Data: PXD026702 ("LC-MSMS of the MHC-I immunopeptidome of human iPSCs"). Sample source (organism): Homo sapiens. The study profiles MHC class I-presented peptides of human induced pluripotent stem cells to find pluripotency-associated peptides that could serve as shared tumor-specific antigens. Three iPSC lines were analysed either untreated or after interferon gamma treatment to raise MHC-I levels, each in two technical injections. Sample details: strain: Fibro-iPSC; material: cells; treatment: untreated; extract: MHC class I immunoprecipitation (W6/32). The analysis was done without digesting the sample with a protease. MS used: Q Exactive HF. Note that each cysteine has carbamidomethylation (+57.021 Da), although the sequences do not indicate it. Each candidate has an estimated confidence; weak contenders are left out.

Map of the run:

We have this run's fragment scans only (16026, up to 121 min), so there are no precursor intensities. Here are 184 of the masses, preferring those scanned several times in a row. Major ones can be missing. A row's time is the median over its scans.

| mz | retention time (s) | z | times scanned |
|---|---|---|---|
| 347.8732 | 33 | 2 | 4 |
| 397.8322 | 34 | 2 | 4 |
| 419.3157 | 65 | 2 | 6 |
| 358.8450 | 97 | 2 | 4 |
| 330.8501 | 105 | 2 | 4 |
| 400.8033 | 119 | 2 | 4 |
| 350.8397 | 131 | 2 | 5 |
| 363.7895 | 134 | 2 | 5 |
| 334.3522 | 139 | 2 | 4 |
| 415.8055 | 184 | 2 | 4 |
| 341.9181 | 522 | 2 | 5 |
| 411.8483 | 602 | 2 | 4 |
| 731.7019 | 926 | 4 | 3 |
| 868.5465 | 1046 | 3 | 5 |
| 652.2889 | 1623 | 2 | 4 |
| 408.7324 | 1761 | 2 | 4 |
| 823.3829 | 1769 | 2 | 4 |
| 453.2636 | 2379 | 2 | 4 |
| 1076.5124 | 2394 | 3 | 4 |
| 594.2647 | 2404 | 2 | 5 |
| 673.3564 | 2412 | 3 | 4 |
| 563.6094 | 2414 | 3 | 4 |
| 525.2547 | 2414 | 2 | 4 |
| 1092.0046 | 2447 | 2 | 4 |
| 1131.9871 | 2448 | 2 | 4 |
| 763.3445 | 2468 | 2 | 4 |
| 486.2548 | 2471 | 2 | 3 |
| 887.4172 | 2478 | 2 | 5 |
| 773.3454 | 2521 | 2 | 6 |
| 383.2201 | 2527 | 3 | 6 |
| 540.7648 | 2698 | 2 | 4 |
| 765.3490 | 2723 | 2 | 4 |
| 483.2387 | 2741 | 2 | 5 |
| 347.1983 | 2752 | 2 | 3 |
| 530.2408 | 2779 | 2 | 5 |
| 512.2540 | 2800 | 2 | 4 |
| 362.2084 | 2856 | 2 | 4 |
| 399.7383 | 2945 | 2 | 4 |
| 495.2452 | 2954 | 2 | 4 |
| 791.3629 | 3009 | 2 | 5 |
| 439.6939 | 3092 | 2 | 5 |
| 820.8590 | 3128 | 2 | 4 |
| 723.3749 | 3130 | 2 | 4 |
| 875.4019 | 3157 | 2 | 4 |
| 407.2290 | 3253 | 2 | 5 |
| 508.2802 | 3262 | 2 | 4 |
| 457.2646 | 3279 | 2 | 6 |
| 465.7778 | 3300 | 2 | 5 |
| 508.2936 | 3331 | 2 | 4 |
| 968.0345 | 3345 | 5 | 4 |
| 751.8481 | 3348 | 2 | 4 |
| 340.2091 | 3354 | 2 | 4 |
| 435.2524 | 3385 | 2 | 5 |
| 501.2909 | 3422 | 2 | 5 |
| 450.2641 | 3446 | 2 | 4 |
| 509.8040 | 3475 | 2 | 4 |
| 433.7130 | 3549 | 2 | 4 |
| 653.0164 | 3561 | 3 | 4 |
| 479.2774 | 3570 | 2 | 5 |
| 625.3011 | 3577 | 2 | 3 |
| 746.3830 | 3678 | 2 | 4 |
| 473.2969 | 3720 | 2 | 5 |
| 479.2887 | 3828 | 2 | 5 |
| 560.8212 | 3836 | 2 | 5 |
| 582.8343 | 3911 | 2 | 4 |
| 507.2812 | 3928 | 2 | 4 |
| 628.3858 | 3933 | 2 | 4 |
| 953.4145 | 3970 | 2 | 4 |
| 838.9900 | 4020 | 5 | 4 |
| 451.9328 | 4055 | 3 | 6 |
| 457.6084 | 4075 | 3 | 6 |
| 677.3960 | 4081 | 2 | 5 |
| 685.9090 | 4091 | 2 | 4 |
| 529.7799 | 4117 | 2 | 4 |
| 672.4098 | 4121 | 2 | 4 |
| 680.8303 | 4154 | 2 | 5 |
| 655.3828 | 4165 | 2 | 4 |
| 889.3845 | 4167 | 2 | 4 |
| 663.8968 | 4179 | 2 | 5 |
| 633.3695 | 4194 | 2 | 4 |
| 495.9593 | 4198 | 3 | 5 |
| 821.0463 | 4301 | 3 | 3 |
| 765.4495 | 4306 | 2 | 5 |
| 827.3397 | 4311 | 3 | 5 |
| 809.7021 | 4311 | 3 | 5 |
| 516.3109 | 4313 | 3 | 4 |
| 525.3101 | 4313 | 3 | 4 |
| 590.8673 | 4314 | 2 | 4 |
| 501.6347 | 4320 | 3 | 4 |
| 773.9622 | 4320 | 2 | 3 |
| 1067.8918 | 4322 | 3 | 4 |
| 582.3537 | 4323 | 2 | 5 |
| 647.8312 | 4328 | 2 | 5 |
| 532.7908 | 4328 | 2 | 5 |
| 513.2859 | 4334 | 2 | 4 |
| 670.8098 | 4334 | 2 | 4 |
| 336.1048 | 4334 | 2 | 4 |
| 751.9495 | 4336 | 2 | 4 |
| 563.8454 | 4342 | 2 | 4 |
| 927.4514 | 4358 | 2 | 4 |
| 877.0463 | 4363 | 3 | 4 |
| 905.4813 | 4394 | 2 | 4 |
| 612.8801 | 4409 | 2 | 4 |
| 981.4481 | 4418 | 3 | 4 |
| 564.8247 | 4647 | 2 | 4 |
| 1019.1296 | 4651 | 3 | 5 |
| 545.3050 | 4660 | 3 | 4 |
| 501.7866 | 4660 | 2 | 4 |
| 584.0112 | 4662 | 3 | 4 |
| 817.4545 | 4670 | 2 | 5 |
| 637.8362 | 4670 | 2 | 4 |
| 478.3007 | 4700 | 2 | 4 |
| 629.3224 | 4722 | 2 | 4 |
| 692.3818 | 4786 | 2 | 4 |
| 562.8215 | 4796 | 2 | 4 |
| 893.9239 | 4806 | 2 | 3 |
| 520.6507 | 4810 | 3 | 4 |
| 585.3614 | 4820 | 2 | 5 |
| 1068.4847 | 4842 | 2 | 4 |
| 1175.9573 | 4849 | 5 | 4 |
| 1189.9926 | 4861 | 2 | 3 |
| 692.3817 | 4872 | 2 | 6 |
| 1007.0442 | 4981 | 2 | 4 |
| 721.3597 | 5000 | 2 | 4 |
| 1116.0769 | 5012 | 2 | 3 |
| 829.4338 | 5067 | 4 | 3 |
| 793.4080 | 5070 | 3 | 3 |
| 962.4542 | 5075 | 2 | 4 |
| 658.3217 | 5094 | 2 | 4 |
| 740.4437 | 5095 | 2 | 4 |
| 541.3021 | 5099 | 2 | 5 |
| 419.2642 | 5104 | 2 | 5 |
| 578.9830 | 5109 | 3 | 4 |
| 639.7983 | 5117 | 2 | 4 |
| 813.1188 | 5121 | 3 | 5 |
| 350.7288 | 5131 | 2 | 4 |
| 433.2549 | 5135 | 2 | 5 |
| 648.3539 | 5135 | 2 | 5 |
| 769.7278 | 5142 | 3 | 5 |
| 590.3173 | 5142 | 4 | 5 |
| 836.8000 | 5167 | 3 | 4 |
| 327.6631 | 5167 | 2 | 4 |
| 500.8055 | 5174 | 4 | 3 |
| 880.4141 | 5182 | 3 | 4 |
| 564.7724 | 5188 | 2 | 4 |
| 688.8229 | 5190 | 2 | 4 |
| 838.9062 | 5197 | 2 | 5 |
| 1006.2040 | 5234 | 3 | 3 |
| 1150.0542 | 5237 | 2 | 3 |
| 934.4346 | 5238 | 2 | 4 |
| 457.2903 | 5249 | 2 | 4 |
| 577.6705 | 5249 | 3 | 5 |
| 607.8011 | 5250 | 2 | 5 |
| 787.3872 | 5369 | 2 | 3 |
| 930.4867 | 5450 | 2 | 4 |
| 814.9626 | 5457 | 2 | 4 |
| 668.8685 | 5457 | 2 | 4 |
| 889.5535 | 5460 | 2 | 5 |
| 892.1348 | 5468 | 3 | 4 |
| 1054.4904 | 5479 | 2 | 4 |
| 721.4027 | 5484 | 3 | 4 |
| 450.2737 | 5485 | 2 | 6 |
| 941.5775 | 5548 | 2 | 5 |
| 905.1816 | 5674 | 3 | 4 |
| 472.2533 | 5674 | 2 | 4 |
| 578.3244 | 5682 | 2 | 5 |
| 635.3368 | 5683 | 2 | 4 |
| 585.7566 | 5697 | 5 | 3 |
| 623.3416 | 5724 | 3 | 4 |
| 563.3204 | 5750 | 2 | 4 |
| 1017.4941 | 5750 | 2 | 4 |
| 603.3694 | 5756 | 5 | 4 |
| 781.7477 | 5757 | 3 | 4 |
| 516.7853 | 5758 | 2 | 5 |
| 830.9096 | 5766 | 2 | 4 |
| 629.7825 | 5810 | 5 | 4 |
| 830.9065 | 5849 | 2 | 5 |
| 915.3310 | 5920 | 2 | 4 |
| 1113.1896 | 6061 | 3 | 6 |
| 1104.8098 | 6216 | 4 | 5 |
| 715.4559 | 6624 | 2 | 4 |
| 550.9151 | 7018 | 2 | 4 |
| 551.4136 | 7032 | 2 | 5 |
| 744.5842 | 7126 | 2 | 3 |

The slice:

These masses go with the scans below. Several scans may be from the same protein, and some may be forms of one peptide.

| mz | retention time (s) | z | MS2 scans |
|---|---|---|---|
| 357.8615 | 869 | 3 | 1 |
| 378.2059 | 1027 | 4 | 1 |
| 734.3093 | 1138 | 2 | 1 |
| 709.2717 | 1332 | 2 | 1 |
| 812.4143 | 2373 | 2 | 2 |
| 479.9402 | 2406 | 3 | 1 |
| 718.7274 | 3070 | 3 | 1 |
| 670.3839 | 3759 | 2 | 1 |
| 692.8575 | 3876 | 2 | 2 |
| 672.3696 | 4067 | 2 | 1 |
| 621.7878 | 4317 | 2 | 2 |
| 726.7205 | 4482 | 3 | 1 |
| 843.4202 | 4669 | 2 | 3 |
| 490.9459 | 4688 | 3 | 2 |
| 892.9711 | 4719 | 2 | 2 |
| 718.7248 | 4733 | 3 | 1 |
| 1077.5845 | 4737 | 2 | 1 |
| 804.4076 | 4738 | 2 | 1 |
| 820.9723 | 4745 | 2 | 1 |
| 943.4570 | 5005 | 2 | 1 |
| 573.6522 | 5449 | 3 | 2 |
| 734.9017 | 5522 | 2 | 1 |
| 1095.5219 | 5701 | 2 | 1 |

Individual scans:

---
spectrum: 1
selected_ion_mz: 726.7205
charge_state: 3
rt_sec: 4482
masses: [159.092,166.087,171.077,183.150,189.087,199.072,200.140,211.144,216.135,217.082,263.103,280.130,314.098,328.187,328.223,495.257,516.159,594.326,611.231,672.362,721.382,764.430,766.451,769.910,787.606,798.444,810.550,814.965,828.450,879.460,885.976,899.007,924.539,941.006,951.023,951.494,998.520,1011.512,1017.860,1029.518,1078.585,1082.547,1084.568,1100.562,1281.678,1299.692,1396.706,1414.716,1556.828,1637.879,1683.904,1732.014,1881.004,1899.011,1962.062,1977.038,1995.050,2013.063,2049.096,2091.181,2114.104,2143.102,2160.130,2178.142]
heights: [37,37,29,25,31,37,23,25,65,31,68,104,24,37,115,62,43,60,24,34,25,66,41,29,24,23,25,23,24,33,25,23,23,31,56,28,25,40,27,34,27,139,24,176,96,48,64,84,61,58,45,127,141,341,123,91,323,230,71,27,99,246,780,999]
Fragment matches:
y1+ +F 166.09
y2+ +N 280.13
y4+ +SK 495.26
y5+ +V 594.33
y7+ +GI 764.43
y8+ +D 879.46
y10+ +KA 1078.59
y14++ 766.45
y16+ +SI 1732.01
y18+ +DD 1962.06
y19+ +S 2049.10
b2+ +ES 217.08
b9+ 1029.52
b10+ +A 1100.56
b12+ +KA 1299.69
b13+ +D 1414.72
b16+ +GIV 1683.90
b17++ +S 885.98
b18+ +K 1899.01
b19+ +N 2013.06
y2-NH3+ 263.10
b2-H2O+ 199.07
b3-H2O+ 314.10
b5-H2O+ 516.16
b9-H2O+ 1011.51
b10-H2O+ 1082.55
b12-H2O+ 1281.68
b13-H2O+ 1396.71
b18-H2O+ 1881.00
b18-H2O++ 941.01
b19-H2O+ 1995.05
b19-NH3++ 998.52
a2+ 189.09
p+ 2178.14
internal AK 200.14
internal SK 216.14
Ranking:
- ESDDSILRLAKADGIVSKNF (prob. 0.99)
From: Small ribosomal subunit protein eS21 (RPS21, P63220)

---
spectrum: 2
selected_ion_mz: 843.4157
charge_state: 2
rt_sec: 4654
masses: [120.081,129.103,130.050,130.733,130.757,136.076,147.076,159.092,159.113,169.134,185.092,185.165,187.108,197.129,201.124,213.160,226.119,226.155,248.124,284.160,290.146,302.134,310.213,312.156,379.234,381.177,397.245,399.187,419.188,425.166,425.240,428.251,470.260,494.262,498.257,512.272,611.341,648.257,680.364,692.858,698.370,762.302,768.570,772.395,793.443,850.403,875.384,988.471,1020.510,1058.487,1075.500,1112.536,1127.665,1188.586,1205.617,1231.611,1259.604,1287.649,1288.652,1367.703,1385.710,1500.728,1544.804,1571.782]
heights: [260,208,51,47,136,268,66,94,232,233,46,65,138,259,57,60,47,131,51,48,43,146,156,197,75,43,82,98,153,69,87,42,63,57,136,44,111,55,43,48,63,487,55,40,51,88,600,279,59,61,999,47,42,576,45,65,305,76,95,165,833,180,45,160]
Fragment matches:
y2+ +RD 290.15
y3+ +E 419.19
y5+ +ND 648.26
y6+ +N 762.30
y7+ +L 875.38
y8+ +I 988.47
y9+ +S 1075.50
y10+ +L 1188.59
y11+ +V 1287.65
y12++ +P 692.86
b2+ +SV 187.11
b3+ +D 302.13
b4+ +P 399.19
b5+ +V 498.26
b6+ +L 611.34
b7+ +S 698.37
b4-H2O+ 381.18
b7-H2O+ 680.36
b8-H2O+ 793.44
a2+ 159.11
a5+ 470.26
internal PV-CO 169.13
internal VL-CO 185.17
internal PV 197.13
internal LS 201.12
internal VL 213.16
internal PVL 310.21
internal VDP 312.16
internal PVLS 397.25
internal DPVL 425.24
internal SILN 428.25
y11+ M+1 1288.65
Ranking:
- SVDPVLSILNNDERD (prob. 0.90)
From: Mini-chromosome maintenance complex-binding protein (MCMBP, Q9BTE3)

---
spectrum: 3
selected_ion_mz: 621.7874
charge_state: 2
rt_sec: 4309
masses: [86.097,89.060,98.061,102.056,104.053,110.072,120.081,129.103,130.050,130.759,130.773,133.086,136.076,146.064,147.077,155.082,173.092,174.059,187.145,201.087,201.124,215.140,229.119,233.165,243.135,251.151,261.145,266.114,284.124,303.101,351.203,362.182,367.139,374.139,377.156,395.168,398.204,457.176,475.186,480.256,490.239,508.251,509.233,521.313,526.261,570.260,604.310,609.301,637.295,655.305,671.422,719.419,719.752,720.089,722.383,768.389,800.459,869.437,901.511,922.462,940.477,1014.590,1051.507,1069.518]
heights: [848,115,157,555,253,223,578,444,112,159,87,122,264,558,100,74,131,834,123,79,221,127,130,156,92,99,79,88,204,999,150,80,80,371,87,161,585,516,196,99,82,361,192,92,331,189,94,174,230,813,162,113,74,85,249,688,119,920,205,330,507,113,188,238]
Fragment matches:
y2+ +LE 261.15
y3+ +H 398.20
y4+ +Q 526.26
y5+ +E 655.31
y6+ +L 768.39
y7+ +T 869.44
y8+ +A 940.48
y9+ +E 1069.52
b1+ +[+42.0106]-M 174.06
b2+ +E 303.10
b3+ +A 374.14
b4+ +T 475.19
y1-H2O+ 130.05
y2-H2O+ 243.14
y4-H2O+ 508.25
y4-NH3+ 509.23
y5-H2O+ 637.30
y8-H2O+ 922.46
y9-H2O+ 1051.51
b4-H2O+ 457.18
b5-H2O+ 570.26
a1+ 146.06
internal AT-H2O 155.08
internal AT 173.09
internal TL-CO 187.15
internal EA 201.09
internal TL 215.14
internal HL 251.15
internal EQH-H2O 377.16
internal EQH 395.17
imm(L/I) 86.10
imm(E) 102.06
imm(M) 104.05
imm(H) 110.07
Ranking:
- [+42.0106]-MEATLEQHLE (prob. 0.99)
From: Ragulator complex protein LAMTOR5 (LAMTOR5, O43504)

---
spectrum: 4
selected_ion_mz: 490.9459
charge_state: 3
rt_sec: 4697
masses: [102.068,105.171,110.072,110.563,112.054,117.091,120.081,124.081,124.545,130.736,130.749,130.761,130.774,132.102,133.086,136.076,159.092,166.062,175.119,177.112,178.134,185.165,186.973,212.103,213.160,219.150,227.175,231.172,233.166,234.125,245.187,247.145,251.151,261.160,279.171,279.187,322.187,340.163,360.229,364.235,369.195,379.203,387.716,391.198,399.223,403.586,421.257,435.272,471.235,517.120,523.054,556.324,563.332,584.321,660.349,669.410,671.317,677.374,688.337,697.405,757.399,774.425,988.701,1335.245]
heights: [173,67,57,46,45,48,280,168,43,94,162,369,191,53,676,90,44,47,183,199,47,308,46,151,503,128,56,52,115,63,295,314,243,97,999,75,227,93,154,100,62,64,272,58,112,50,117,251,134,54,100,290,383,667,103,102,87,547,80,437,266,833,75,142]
Fragment matches:
y1+ +R 175.12
y2+ +F 322.19
y3+ +L 435.27
y4+ +Q 563.33
y5+ +N 677.37
y6+ +P 774.43
y6++ 387.72
b2+ +LH 251.15
b3+ +L 364.24
b4+ +G 421.26
b5+ +Y 584.32
b6+ +L 697.41
y5-NH3+ 660.35
y6-NH3+ 757.40
y6-NH3++ 379.20
a5+ 556.32
a6+ 669.41
internal PN 212.10
internal LF-CO 233.17
internal LF 261.16
internal PNQ 340.16
internal HLGY 471.24
imm(H) 110.07
imm(F) 120.08
imm(Y) 136.08
Ranking:
- LHLGYLPNQLFR (prob. 0.99)
From: ATP-dependent RNA helicase DDX1 (DDX1, Q92499)

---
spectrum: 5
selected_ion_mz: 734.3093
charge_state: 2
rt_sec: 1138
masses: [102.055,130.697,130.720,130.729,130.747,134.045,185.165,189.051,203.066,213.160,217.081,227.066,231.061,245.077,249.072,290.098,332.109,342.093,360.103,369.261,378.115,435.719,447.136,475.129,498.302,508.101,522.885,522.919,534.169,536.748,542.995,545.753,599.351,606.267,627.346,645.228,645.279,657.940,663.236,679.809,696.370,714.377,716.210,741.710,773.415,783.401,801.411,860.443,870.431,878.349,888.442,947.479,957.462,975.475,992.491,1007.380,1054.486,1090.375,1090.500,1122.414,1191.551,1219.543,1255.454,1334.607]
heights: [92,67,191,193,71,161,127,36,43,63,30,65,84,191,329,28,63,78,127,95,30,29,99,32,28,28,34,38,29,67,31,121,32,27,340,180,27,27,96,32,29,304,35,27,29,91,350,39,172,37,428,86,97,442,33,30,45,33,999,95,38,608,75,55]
Fragment matches:
y1+ +D 134.05
y2+ +D 249.07
y3+ +E 378.12
y11+ 1255.45
b2+ +LV 213.16
b3+ +R 369.26
b4+ +E 498.30
b5+ +E 627.35
b6+ +S 714.38
b7+ +S 801.41
b8+ +S 888.44
b9+ +S 975.48
b10+ +D 1090.50
b10++ 545.75
b11+ +E 1219.54
y2-H2O+ 231.06
y3-H2O+ 360.10
y4-H2O+ 475.13
b6-H2O+ 696.37
b7-H2O+ 783.40
b8-H2O+ 870.43
b8-H2O++ 435.72
b9-H2O+ 957.46
b10-H2O++ 536.75
a2+ 185.17
a5+ 599.35
a7+ 773.42
a8+ 860.44
a9+ 947.48
a11+ 1191.55
internal SD 203.07
internal ES 217.08
internal DE-H2O 227.07
internal DE 245.08
internal SSD 290.10
internal SDE 332.11
internal SDED 447.14
imm(E) 102.06
Ranking:
- LVREESSSSDEDD (prob. 0.99)
From: E3 ubiquitin-protein ligase KCMF1 (KCMF1, Q9P0J7)

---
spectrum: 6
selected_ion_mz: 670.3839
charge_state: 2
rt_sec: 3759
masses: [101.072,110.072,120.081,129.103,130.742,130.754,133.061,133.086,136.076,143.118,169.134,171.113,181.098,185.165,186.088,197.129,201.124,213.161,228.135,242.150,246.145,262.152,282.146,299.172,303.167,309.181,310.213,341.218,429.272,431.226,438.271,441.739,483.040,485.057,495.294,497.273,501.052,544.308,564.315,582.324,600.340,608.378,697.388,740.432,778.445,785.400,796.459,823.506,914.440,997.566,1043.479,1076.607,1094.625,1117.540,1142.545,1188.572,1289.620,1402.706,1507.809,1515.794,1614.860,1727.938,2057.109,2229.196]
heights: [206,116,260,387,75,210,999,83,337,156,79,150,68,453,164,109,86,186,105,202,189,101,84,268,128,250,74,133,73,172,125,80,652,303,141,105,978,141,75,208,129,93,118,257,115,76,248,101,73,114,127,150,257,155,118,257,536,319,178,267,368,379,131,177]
Fragment matches:
y1+ +N 133.06
y2+ +L 246.15
y3+ +G 303.17
y4+ +Q 431.23
y5+ +L 544.31
y7+ +PV 740.43
b2+ +LV 213.16
b3+ +Q 341.22
b6+ +GTT 600.34
b7+ +P 697.39
b8+ +V 796.46
b11+ +LQG 1094.63
y2-H2O+ 228.14
b6-H2O+ 582.32
b8-H2O+ 778.45
b11-H2O+ 1076.61
a2+ 185.17
internal LQG 299.17
internal PVL 310.21
internal PVLQ 438.27
internal PVLQG 495.29
internal PVLQGL 608.38
imm(Q) 101.07
Ranking:
- LVQGTTPVLQGLN (prob. 0.99)
From: D-3-phosphoglycerate dehydrogenase (PHGDH, O43175)

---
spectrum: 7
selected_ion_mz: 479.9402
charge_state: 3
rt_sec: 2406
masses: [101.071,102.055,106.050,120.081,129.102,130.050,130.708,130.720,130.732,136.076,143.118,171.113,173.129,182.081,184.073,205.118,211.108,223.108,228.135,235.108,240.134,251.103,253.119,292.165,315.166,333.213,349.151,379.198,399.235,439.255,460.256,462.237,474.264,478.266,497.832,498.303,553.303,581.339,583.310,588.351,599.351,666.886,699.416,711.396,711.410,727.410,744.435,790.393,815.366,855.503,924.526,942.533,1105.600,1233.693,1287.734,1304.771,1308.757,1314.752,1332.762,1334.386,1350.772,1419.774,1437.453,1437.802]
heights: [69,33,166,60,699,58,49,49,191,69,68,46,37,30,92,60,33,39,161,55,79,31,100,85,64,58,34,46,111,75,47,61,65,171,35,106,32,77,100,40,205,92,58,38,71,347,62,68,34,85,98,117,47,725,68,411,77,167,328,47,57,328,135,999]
Fragment matches:
y1+ +S 106.05
y2+ +V 205.12
y3+ +K 333.21
y5+ +SY 583.31
y6+ +K 711.41
y11+ 1308.76
b1+ +[+42.0106]-S 130.05
b3+ +IR 399.24
b4+ +V 498.30
b5+ +T 599.35
b6+ +Q 727.41
b7+ +K 855.50
b8+ +S 942.53
b9+ +Y 1105.60
b9++ 553.30
b10+ +K 1233.69
b11+ +V 1332.76
b11++ 666.89
y4-H2O+ 478.27
b5-H2O+ 581.34
b8-H2O+ 924.53
b11-H2O+ 1314.75
a1+ 102.06
a6+ 699.42
a11+ 1304.77
p-NH3+++ 474.26
p+ 1437.80
internal SY-CO 223.11
internal SY 251.10
internal YK 292.17
internal KSY 379.20
imm(Q) 101.07
imm(Y) 136.08
Ranking:
- [+42.0106]-SIRVTQKSYKVS (prob. 0.99)
From: Keratin, type II cytoskeletal 8 (KRT8, P05787) (or a close relative)

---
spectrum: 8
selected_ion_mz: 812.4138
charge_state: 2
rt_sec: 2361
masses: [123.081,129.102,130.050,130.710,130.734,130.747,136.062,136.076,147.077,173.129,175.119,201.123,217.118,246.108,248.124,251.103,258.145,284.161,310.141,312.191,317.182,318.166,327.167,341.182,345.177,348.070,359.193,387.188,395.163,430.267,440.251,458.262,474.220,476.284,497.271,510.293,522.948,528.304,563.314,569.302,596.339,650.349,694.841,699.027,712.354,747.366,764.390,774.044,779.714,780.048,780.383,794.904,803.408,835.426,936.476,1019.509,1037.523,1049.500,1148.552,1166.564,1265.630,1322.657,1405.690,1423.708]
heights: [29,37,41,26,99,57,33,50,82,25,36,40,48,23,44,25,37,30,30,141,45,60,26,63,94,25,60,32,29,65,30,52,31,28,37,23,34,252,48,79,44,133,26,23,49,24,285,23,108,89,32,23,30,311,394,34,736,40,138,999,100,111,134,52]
Fragment matches:
y1+ +R 175.12
y4+ +TSL 476.28
y5+ +S 563.31
y6+ +S 650.35
y7+ +N 764.39
y8+ +A 835.43
y9+ +T 936.48
y10+ +T 1037.52
y11+ +E 1166.56
y12+ +V 1265.63
y13+ +G 1322.66
y14+ +T 1423.71
y14++ 712.35
b2+ +IS 201.12
b4+ +TG 359.19
b5+ +V 458.26
b12+ 1148.55
y7-NH3+ 747.37
y10-H2O+ 1019.51
y14-H2O+ 1405.69
b3-H2O+ 284.16
b4-H2O+ 341.18
b5-H2O+ 440.25
a2+ 173.13
a5+ 430.27
p-H2O++ 803.41
internal STG 246.11
internal TGV 258.15
internal STGV 345.18
internal TGVE 387.19
Ranking:
- ISTGVETTANSSTSLR (prob. 0.99)
From: Ral GTPase-activating protein subunit beta (RALGAPB, Q86X10)

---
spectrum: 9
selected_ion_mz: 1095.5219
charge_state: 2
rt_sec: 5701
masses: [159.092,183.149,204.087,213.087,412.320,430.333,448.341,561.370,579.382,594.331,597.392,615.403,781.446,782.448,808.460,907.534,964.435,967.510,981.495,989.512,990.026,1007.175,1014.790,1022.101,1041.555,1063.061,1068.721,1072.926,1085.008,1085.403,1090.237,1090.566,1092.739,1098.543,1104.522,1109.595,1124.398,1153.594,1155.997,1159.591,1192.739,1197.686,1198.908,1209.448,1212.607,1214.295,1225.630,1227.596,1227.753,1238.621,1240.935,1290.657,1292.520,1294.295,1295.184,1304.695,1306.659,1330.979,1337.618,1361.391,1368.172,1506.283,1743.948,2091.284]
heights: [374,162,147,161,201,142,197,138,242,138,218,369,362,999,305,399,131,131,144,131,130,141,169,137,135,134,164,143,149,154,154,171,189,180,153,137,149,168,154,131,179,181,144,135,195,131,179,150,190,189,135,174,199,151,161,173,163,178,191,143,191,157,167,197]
Fragment matches: -
Ranking: none found

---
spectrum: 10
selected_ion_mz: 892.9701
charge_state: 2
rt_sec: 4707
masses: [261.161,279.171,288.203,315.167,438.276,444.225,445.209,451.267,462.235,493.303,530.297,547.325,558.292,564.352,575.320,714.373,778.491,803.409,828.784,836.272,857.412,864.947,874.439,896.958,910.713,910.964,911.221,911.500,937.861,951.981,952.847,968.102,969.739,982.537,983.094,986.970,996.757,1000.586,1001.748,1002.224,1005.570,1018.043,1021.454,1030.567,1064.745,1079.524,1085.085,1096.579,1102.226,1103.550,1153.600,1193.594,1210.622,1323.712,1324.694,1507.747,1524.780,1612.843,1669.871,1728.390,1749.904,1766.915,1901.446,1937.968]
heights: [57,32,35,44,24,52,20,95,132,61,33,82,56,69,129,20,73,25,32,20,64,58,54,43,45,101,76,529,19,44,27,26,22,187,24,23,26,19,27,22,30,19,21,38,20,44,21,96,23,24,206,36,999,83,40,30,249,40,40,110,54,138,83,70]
Fragment matches:
y2+ +RL 288.20
y3+ +Y 451.27
y4+ +I 564.35
y7+ +PSY 911.50
y8+ +A 982.54
y9+ +N 1096.58
y10+ +G 1153.60
y11+ +G 1210.62
y12+ +I 1323.71
y14+ +SN 1524.78
b2+ +FI 261.16
b4+ +SN 462.24
b5+ +I 575.32
b8+ +GGN 803.41
b9+ +A 874.44
y4-NH3+ 547.33
y11-NH3+ 1193.59
y14-NH3+ 1507.75
b4-H2O+ 444.23
b4-NH3+ 445.21
b5-NH3+ 558.29
b9-NH3+ 857.41
internal ISN 315.17
Ranking:
- FISNIGGNAPSYIYRL (prob. 0.99)
From: Translation initiation factor eIF2B subunit beta (EIF2B2, P49770)

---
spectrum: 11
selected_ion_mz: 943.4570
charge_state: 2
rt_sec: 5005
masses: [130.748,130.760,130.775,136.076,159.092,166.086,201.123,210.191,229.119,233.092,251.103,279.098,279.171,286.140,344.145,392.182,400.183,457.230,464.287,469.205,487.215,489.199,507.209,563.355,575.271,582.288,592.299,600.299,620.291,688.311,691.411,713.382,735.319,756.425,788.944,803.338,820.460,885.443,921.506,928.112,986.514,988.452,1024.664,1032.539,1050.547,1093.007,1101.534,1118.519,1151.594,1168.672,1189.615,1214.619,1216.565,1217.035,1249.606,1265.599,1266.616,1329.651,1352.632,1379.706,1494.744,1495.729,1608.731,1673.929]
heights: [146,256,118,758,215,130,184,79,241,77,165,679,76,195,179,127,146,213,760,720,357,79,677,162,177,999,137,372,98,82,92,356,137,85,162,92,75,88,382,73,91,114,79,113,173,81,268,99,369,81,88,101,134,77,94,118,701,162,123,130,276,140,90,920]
Fragment matches:
y1+ +F 166.09
y2+ +L 279.17
y4+ +KG 464.29
y5+ +V 563.36
y6+ +Q 691.41
y7+ +E 820.46
y8+ +T 921.51
y9+ +E 1050.55
y10+ +T 1151.59
y11+ +D 1266.62
y12+ +L 1379.71
y13+ +D 1494.74
b2+ +YD 279.10
b3+ +I 392.18
b4+ +D 507.21
b5+ +L 620.29
b6+ +D 735.32
y9-H2O+ 1032.54
y11-NH3+ 1249.61
b4-H2O+ 489.20
a2+ 251.10
a5+ 592.30
internal DI-CO 201.12
internal DI 229.12
internal DID 344.15
internal DIDL 457.23
imm(Y) 136.08
Ranking:
- YDIDLDTETEQVKGLF (prob. 0.99)
From: Monofunctional C1-tetrahydrofolate synthase, mitochondrial (MTHFD1L, Q6UB35)

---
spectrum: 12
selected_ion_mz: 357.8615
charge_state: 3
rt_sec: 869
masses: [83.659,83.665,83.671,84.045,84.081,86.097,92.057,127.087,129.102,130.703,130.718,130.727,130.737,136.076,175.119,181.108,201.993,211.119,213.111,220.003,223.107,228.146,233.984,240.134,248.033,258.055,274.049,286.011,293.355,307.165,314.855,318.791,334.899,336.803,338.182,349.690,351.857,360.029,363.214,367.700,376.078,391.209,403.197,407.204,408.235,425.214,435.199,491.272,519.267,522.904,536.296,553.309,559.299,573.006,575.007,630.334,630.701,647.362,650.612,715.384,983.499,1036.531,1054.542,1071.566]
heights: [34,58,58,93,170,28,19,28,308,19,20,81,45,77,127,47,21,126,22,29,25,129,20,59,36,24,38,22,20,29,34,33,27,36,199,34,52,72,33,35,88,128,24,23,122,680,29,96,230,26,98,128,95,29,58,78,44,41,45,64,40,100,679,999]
Fragment matches:
y1+ +R 175.12
y2+ +Y 338.18
y3+ +S 425.21
y3++ 213.11
y4+ +K 553.31
b2+ +AR 228.15
b3+ +Y 391.21
b4+ +Q 519.27
b5+ +K 647.36
b6++ +S 367.70
y3-H2O+ 407.20
y7-NH3+ 983.50
b2-NH3+ 211.12
b5-NH3+ 630.33
a3+ 363.21
a4+ 491.27
p-H2O+++ 351.86
p+ 1071.57
imm(Q-NH3) 84.05
imm(K-NH3) 84.08
imm(Y) 136.08
Ranking:
- ARYQKSYR (prob. 0.99)
From: Small ribosomal subunit protein uS9 (RPS16, P62249)

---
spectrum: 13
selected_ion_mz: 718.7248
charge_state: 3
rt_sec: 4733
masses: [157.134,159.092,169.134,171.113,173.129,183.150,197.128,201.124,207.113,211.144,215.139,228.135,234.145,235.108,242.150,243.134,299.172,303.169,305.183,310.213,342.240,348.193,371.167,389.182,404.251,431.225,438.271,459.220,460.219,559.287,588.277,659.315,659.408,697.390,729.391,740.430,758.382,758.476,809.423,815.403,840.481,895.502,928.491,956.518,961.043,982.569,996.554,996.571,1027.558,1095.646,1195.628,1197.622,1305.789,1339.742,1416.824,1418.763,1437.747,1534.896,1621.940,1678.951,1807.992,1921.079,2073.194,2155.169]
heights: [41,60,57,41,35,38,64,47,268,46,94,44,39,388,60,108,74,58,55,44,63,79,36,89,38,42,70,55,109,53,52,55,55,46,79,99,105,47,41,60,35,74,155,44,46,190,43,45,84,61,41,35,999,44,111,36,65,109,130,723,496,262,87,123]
Relative to scan 6, the neutral mass is about 814.40 Da heavier. Recurring here: scan 6's y3+, y4+ and y7+. Moved by the same mass: scan 6's b2+ to 1027.56 (b11+ here).
Fragment matches:
y3+ +GLN 303.17
y4+ +Q 431.23
y7+ +PVL 740.43
b5+ 460.22
b6+ +Q 588.28
b7+ +A 659.32
b8+ +V 758.38
b9+ +G 815.40
b10+ +L 928.49
b11+ +V 1027.56
y2-H2O+ 228.14
Ranking:
- AGAPYQAVGLVQGTTPVLQGLN (prob. 0.90)
From: D-3-phosphoglycerate dehydrogenase (PHGDH, O43175)
Probable co-eluting peptide: YALEGSTQPLLSHVALAVASK (3+, m/z 719.06): y2+ 234.15, b2+ 235.11, y3+ 305.18, b3+ 348.19, y4+ 404.25, y7+ 659.41, y8+ 758.48, y10+ 982.57, y11+ 1095.65, y13+ 1305.79, y15+ 1534.90, y17+ 1678.95, y18+ 1807.99, y19+ 1921.08

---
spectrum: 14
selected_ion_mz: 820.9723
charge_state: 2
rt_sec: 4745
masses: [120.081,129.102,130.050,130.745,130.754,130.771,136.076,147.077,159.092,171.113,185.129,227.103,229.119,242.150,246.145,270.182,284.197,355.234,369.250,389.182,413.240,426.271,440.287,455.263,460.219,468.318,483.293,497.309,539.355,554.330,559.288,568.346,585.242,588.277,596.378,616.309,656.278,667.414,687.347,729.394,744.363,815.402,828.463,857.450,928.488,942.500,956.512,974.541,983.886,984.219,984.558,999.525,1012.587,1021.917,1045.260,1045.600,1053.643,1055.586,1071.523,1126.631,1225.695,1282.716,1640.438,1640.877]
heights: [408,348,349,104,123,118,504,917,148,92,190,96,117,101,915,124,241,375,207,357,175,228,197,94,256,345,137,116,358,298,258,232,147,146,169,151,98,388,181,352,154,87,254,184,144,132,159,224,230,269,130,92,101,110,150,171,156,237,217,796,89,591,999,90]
Fragment matches:
y1+ +Q 147.08
y2+ +V 246.15
b2+ +LA 185.13
b3+ +V 284.20
b4+ +A 355.23
b5+ +L 468.32
b6+ +A 539.36
b7+ +G 596.38
b8+ +A 667.41
b11+ +PYQ 1055.59
b12+ +A 1126.63
b13+ +V 1225.70
b14+ +G 1282.72
y1-NH3+ 130.05
y2-NH3+ 229.12
internal AV 171.11
internal AVA 242.15
internal VGL 270.18
internal VGLV 369.25
internal PYQ 389.18
internal APYQ 460.22
internal PYQAV 559.29
internal PYQAVG 616.31
imm(Y) 136.08
Ranking:
- LAVALAGAPYQAVGLVQ (prob. 0.99)
From: D-3-phosphoglycerate dehydrogenase (PHGDH, O43175)

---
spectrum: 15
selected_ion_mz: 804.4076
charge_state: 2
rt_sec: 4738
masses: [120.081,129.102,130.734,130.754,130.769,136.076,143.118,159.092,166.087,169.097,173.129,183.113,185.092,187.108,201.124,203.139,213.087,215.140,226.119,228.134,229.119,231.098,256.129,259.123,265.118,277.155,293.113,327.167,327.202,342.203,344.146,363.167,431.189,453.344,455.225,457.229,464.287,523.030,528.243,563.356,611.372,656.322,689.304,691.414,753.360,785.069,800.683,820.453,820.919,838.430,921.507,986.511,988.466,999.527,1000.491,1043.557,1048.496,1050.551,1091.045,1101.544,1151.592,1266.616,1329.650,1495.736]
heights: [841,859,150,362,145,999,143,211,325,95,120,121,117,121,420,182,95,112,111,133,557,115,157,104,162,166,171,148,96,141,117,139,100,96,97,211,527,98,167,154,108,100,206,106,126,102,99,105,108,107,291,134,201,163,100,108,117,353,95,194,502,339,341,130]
Compared with scan 11, this peptide measures about 278.10 Da lighter. Shared peaks include that scan's y4+, y5+, y6+, y7+, y8+, y9+, y10+ and y11+. Shifted by that mass: scan 11's b6+ to 457.23 (b4+ here).
Fragment matches:
y1+ +F 166.09
y4+ +KGL 464.29
y5+ +V 563.36
y6+ +Q 691.41
y7+ +E 820.45
y8+ +T 921.51
y9+ +E 1050.55
y10+ +T 1151.59
y11+ +D 1266.62
b2+ +ID 229.12
b3+ +L 342.20
b4+ +D 457.23
b12+ 1329.65
b12-H2O++ 656.32
a2+ 201.12
internal DLD 344.15
imm(F) 120.08
Ranking:
- IDLDTETEQVKGLF (prob. 0.90)
From: Monofunctional C1-tetrahydrofolate synthase, mitochondrial (MTHFD1L, Q6UB35)

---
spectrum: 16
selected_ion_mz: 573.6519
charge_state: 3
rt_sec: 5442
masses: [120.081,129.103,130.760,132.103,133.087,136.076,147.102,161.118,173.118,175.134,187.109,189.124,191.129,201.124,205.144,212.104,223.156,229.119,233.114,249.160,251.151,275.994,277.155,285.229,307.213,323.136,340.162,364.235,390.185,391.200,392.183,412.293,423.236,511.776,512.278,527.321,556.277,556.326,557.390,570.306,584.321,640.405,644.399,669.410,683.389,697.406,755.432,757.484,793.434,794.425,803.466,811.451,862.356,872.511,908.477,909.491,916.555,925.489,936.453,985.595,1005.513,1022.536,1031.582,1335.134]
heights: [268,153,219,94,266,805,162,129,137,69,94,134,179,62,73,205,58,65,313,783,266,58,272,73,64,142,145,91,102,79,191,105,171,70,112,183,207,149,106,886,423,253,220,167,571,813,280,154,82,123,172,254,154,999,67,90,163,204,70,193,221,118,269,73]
Relative to scan 4, the neutral mass is about 248.12 Da heavier. The peaks in common include that scan's b2+, b3+, b5+ and b6+. Moved by the same mass: that scan's y1+ to 423.24 (y3+ here), y2+ to 570.31 (y4+ here), y3+ to 683.39 (y5+ here), y4+ to 811.45 (y6+ here), y5+ to 925.49 (y7+ here).
Fragment matches:
y3+ +RTF 423.24
y4+ +F 570.31
y5+ +L 683.39
y6+ +Q 811.45
y7+ +N 925.49
y8+ +P 1022.54
y8++ 511.78
b2+ +LH 251.15
b3+ +L 364.24
b5+ +GY 584.32
b6+ +L 697.41
y6-H2O+ 793.43
y6-NH3+ 794.43
y8-NH3+ 1005.51
a2+ 223.16
a5+ 556.33
a6+ 669.41
internal PNQ 340.16
imm(F) 120.08
imm(Y) 136.08
Ranking:
- LHLGYLPNQLFRTF (prob. 0.99)
From: ATP-dependent RNA helicase DDX1 (DDX1, Q92499)

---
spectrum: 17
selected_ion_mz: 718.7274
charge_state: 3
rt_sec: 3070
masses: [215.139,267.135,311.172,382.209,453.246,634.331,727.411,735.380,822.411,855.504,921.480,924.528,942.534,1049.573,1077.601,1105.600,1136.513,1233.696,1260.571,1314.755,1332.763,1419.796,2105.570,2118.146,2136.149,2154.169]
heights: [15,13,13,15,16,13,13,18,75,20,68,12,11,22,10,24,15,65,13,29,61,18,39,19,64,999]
Against scan 7, the neutral mass is about 716.36 Da heavier. Recurring here: scan 7's b6+, b7+, b8+, b9+, b10+ and b11+. Shifted by that mass: that scan's y1+ to 822.41 (y8+ here), y2+ to 921.48 (y9+ here), y3+ to 1049.57 (y10+ here).
Fragment matches:
y6+ 634.33
y7+ +T 735.38
y8+ +S 822.41
y9+ +V 921.48
y10+ +K 1049.57
b6+ 727.41
b7+ +K 855.50
b8+ +S 942.53
b9+ +Y 1105.60
b10+ +K 1233.70
b11+ +V 1332.76
b12+ +S 1419.80
b3-NH3+ 382.21
b8-H2O+ 924.53
b11-H2O+ 1314.76
a2+ 215.14
a9+ 1077.60
p+ 2154.17
Ranking:
- [+42.0106]-SIRVTQKSYKVSTSGPRAF (prob. 0.90)
From: Keratin, type II cytoskeletal 8 (KRT8, P05787) (or a close relative)

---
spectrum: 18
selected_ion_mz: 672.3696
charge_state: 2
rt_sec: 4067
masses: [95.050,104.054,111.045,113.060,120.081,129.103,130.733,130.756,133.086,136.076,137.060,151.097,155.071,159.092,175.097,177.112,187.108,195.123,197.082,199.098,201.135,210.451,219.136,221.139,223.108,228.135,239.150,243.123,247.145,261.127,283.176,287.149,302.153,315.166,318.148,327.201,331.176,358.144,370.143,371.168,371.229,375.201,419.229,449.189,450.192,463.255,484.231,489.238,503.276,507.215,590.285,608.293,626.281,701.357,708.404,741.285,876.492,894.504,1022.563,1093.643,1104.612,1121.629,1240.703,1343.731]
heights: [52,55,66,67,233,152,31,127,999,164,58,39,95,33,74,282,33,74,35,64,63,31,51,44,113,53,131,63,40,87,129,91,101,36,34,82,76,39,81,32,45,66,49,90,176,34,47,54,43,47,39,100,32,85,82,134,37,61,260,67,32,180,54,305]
Fragment matches:
y2+ +FG 223.11
b7+ 708.40
b9+ +SV 894.50
b10+ +Q 1022.56
b11+ +V 1121.63
b9-H2O+ 876.49
b10-NH3++ 503.28
b11-NH3+ 1104.61
a11+ 1093.64
p+ 1343.73
imm(F) 120.08
Ranking:
- PSKGPLQSVQVFG (prob. 0.90)
From: Small ribosomal subunit protein uS9 (RPS16, P62249)

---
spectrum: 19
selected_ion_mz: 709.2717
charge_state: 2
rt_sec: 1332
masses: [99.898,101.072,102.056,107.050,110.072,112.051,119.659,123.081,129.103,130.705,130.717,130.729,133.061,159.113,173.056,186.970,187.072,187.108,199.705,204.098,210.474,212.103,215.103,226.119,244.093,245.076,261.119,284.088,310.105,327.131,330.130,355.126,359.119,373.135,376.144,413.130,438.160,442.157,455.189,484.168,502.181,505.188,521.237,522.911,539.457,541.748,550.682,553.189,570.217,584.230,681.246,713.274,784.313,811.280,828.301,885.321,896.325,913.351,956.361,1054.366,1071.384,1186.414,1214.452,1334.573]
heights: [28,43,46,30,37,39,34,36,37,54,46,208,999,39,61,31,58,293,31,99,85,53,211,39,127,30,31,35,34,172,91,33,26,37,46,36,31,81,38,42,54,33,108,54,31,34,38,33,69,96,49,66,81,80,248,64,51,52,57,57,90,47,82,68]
Fragment matches:
y1+ +N 133.06
y2+ +A 204.10
y3+ +G 261.12
y4+ +D 376.14
y5+ +E 505.19
b2+ +DV 215.10
b3+ +D 330.13
b7+ 784.31
b8+ +E 913.35
b11+ +EDG 1214.45
y2-NH3+ 187.07
y3-NH3+ 244.09
y4-NH3+ 359.12
y10-NH3+ 1071.38
y11-NH3+ 1186.41
b8-NH3+ 896.33
a2+ 187.11
internal DG 173.06
internal PN 212.10
internal ED 245.08
internal DPN 327.13
internal DQE-H2O 355.13
internal DQE 373.14
internal DPND 442.16
internal PNDQ 455.19
internal DQEE 502.18
internal PNDQE 584.23
internal PNDQEE 713.27
imm(Q) 101.07
imm(E) 102.06
Ranking:
- DVDPNDQEEDGAN (prob. 0.99)
From: 26S proteasome regulatory subunit 6A (PSMC3, P17980)

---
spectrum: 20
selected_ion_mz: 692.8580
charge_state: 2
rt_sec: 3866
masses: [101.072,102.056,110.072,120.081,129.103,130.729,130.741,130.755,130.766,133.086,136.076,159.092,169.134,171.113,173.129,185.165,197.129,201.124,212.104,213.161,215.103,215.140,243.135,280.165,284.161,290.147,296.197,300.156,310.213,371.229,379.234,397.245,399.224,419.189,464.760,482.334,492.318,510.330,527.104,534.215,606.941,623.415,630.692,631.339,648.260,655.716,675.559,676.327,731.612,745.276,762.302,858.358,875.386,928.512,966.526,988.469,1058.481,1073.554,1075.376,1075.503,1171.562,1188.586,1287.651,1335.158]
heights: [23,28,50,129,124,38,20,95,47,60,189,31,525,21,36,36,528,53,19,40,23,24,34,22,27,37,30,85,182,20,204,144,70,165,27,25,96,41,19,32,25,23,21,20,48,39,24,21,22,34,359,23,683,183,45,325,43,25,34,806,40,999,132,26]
Against scan 2, this peptide measures about 301.12 Da lighter. Shared peaks include that scan's y3+, y5+, y6+, y7+, y8+, y9+, y10+ and y11+. Moved by the same mass: scan 2's b7+ to 397.25 (b4+ here).
Fragment matches:
y2+ +RD 290.15
y3+ +E 419.19
y4+ +D 534.22
y5+ +N 648.26
y6+ +N 762.30
y7+ +L 875.39
y8+ +I 988.47
y9+ +S 1075.50
y10+ +L 1188.59
y11+ +V 1287.65
b2+ +PV 197.13
b3+ +L 310.21
b4+ +S 397.25
b5+ +I 510.33
b6+ +L 623.42
b9+ +NND 966.53
y6-NH3+ 745.28
y7-NH3+ 858.36
y9-NH3+ 1058.48
y10-NH3+ 1171.56
b4-H2O+ 379.23
b5-H2O+ 492.32
a2+ 169.13
a5+ 482.33
internal LS-CO 173.13
internal VL-CO 185.17
internal LS 201.12
internal VL 213.16
imm(E) 102.06
Ranking:
- PVLSILNNDERD (prob. 0.99)
From: Mini-chromosome maintenance complex-binding protein (MCMBP, Q9BTE3)

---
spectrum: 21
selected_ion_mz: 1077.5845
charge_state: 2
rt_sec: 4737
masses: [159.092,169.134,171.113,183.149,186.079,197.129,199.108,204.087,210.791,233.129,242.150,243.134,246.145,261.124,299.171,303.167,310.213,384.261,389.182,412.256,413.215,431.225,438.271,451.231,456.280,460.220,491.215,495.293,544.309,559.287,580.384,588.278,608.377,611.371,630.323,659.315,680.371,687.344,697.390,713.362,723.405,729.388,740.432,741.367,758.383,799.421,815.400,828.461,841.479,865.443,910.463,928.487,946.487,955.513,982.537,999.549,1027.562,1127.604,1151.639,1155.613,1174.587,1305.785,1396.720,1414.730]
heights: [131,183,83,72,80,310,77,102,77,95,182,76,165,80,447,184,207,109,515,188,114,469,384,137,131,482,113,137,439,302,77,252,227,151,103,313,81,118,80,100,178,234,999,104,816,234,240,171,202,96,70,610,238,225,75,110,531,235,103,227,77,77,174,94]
Same neutral mass as scan 13, at another charge and at about the same time. Recurring here: scan 13's b7+, b8+, b9+, b10+, b11+, y3+, y4+ and y7+.
Fragment matches:
y2+ +LN 246.15
y3+ +G 303.17
y4+ +Q 431.23
y5+ +L 544.31
y7+ +PV 740.43
y8+ +T 841.48
y10+ +GT 999.55
y11+ +Q 1127.60
b5+ 460.22
b6+ +Q 588.28
b7+ +A 659.32
b8+ +V 758.38
b9+ +G 815.40
b10+ +L 928.49
b11+ +V 1027.56
b12+ +Q 1155.61
b15+ +GTT 1414.73
y4-H2O+ 413.22
y7-NH3+ 723.41
b15-H2O+ 1396.72
internal PV-CO 169.13
internal AV 171.11
internal PV 197.13
internal TP 199.11
internal PY-CO 233.13
internal LQ 242.15
internal PY 261.12
internal QAV 299.17
internal PVL 310.21
internal PYQ 389.18
internal LQGL 412.26
internal PVLQ 438.27
internal PVLQG 495.29
internal PYQAV 559.29
internal PVLQGL 608.38
Ranking:
- AGAPYQAVGLVQGTTPVLQGLN (prob. 0.99)
From: D-3-phosphoglycerate dehydrogenase (PHGDH, O43175)

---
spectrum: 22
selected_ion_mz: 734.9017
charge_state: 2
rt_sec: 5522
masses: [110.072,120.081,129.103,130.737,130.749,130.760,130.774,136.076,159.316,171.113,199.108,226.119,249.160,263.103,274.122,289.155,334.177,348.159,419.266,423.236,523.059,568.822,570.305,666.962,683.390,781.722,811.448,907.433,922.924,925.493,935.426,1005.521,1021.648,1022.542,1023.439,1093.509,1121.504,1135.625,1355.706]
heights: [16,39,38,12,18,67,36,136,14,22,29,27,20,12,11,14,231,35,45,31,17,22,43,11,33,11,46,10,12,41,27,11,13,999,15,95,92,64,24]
Compared with scan 16, this peptide measures about 250.15 Da lighter. The peaks in common include scan 16's y3+, y4+, y5+, y6+, y7+ and y8+. Shifted by that mass: scan 16's b5+ to 334.18 (b3+ here).
Fragment matches:
y3+ +RTF 423.24
y4+ +F 570.31
y5+ +L 683.39
y6+ +Q 811.45
y7+ +N 925.49
y8+ +P 1022.54
y9+ +L 1135.63
y11+ +GY 1355.71
b2+ +LG 171.11
b3+ +Y 334.18
y8-NH3+ 1005.52
imm(F) 120.08
imm(Y) 136.08
Ranking:
- LGYLPNQLFRTF (prob. 0.99)
From: ATP-dependent RNA helicase DDX1 (DDX1, Q92499)

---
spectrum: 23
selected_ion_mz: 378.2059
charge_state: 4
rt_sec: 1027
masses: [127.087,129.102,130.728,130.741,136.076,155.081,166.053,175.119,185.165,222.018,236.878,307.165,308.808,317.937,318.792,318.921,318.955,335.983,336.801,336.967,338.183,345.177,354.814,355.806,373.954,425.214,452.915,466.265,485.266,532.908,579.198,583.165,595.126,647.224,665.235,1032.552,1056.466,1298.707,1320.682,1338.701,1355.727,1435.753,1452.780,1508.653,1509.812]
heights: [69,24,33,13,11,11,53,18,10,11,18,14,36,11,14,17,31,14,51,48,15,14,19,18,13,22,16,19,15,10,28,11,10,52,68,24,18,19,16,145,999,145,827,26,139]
Relative to scan 12, the neutral mass is about 438.23 Da heavier. Shared peaks include scan 12's y1+, y2+ and y3+.
Fragment matches:
y1+ +R 175.12
y2+ +Y 338.18
y3+ +S 425.21
y10+ 1298.71
y11+ +G 1355.73
y12+ +P 1452.78
b2+ +GP 155.08
y11-NH3+ 1338.70
y12-NH3+ 1435.75
a2+ 127.09
p+ 1509.81
imm(Y) 136.08
Ranking:
- GPGARARYQKSYR (prob. 0.99)
From: Small ribosomal subunit protein uS9 (RPS16, P62249)

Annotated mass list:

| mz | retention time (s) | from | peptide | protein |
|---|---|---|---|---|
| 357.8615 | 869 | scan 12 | ARYQKSYR | RPS16 |
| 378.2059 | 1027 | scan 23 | GPGARARYQKSYR | RPS16 |
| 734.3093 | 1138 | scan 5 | LVREESSSSDEDD | KCMF1 |
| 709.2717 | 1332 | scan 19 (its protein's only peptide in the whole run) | DVDPNDQEEDGAN | PSMC3 (rests on one peptide) |
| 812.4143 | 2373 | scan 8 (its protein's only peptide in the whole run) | ISTGVETTANSSTSLR | RALGAPB (rests on one peptide) |
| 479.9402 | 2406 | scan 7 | [+42.0106]-SIRVTQKSYKVS | KRT8 (or a close relative) |
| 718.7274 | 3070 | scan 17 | [+42.0106]-SIRVTQKSYKVSTSGPRAF | KRT8 (or a close relative) |
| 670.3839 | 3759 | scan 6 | LVQGTTPVLQGLN | PHGDH |
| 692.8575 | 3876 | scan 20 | PVLSILNNDERD | MCMBP |
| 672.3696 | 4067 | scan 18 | PSKGPLQSVQVFG | RPS16 |
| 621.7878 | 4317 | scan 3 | [+42.0106]-MEATLEQHLE | LAMTOR5 |
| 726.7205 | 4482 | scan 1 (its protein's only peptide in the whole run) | ESDDSILRLAKADGIVSKNF | RPS21 (rests on one peptide) |
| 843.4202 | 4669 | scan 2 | SVDPVLSILNNDERD | MCMBP |
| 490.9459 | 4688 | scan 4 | LHLGYLPNQLFR | DDX1 |
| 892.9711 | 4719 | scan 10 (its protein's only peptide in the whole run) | FISNIGGNAPSYIYRL | EIF2B2 (rests on one peptide) |
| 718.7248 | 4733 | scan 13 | AGAPYQAVGLVQGTTPVLQGLN | PHGDH |
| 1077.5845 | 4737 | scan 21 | AGAPYQAVGLVQGTTPVLQGLN | PHGDH |
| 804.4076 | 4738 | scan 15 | IDLDTETEQVKGLF | MTHFD1L |
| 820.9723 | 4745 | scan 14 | LAVALAGAPYQAVGLVQ | PHGDH |
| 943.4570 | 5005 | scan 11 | YDIDLDTETEQVKGLF | MTHFD1L |
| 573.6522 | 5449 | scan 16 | LHLGYLPNQLFRTF | DDX1 |
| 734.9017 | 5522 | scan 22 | LGYLPNQLFRTF | DDX1 |
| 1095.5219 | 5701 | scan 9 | unlabelled | - |

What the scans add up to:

- Scans 2 and 20: 2 peptides of Mini-chromosome maintenance complex-binding protein (MCMBP, Q9BTE3). These scans cover residues 263-277 of its 642 residues.
- Scans 4, 16 and 22: 3 peptides of ATP-dependent RNA helicase DDX1 (DDX1, Q92499). These scans cover residues 727-740 of its 740 residues.
- Scans 6, 13, 14 and 21: 3 peptides of D-3-phosphoglycerate dehydrogenase (PHGDH, O43175). These scans cover residues 423-449 of its 533 residues.
- Scans 7 and 17: 2 peptides of Keratin, type II cytoskeletal 8 (KRT8, P05787). These scans cover residues 2-20 of its 483 residues.
- Scans 11 and 15: 2 peptides of Monofunctional C1-tetrahydrofolate synthase, mitochondrial (MTHFD1L, Q6UB35). These scans cover residues 963-978 of its 978 residues.
- Scans 12, 18 and 23: 3 peptides of Small ribosomal subunit protein uS9 (RPS16, P62249). These scans cover residues 2-14 and 134-146 of its 146 residues.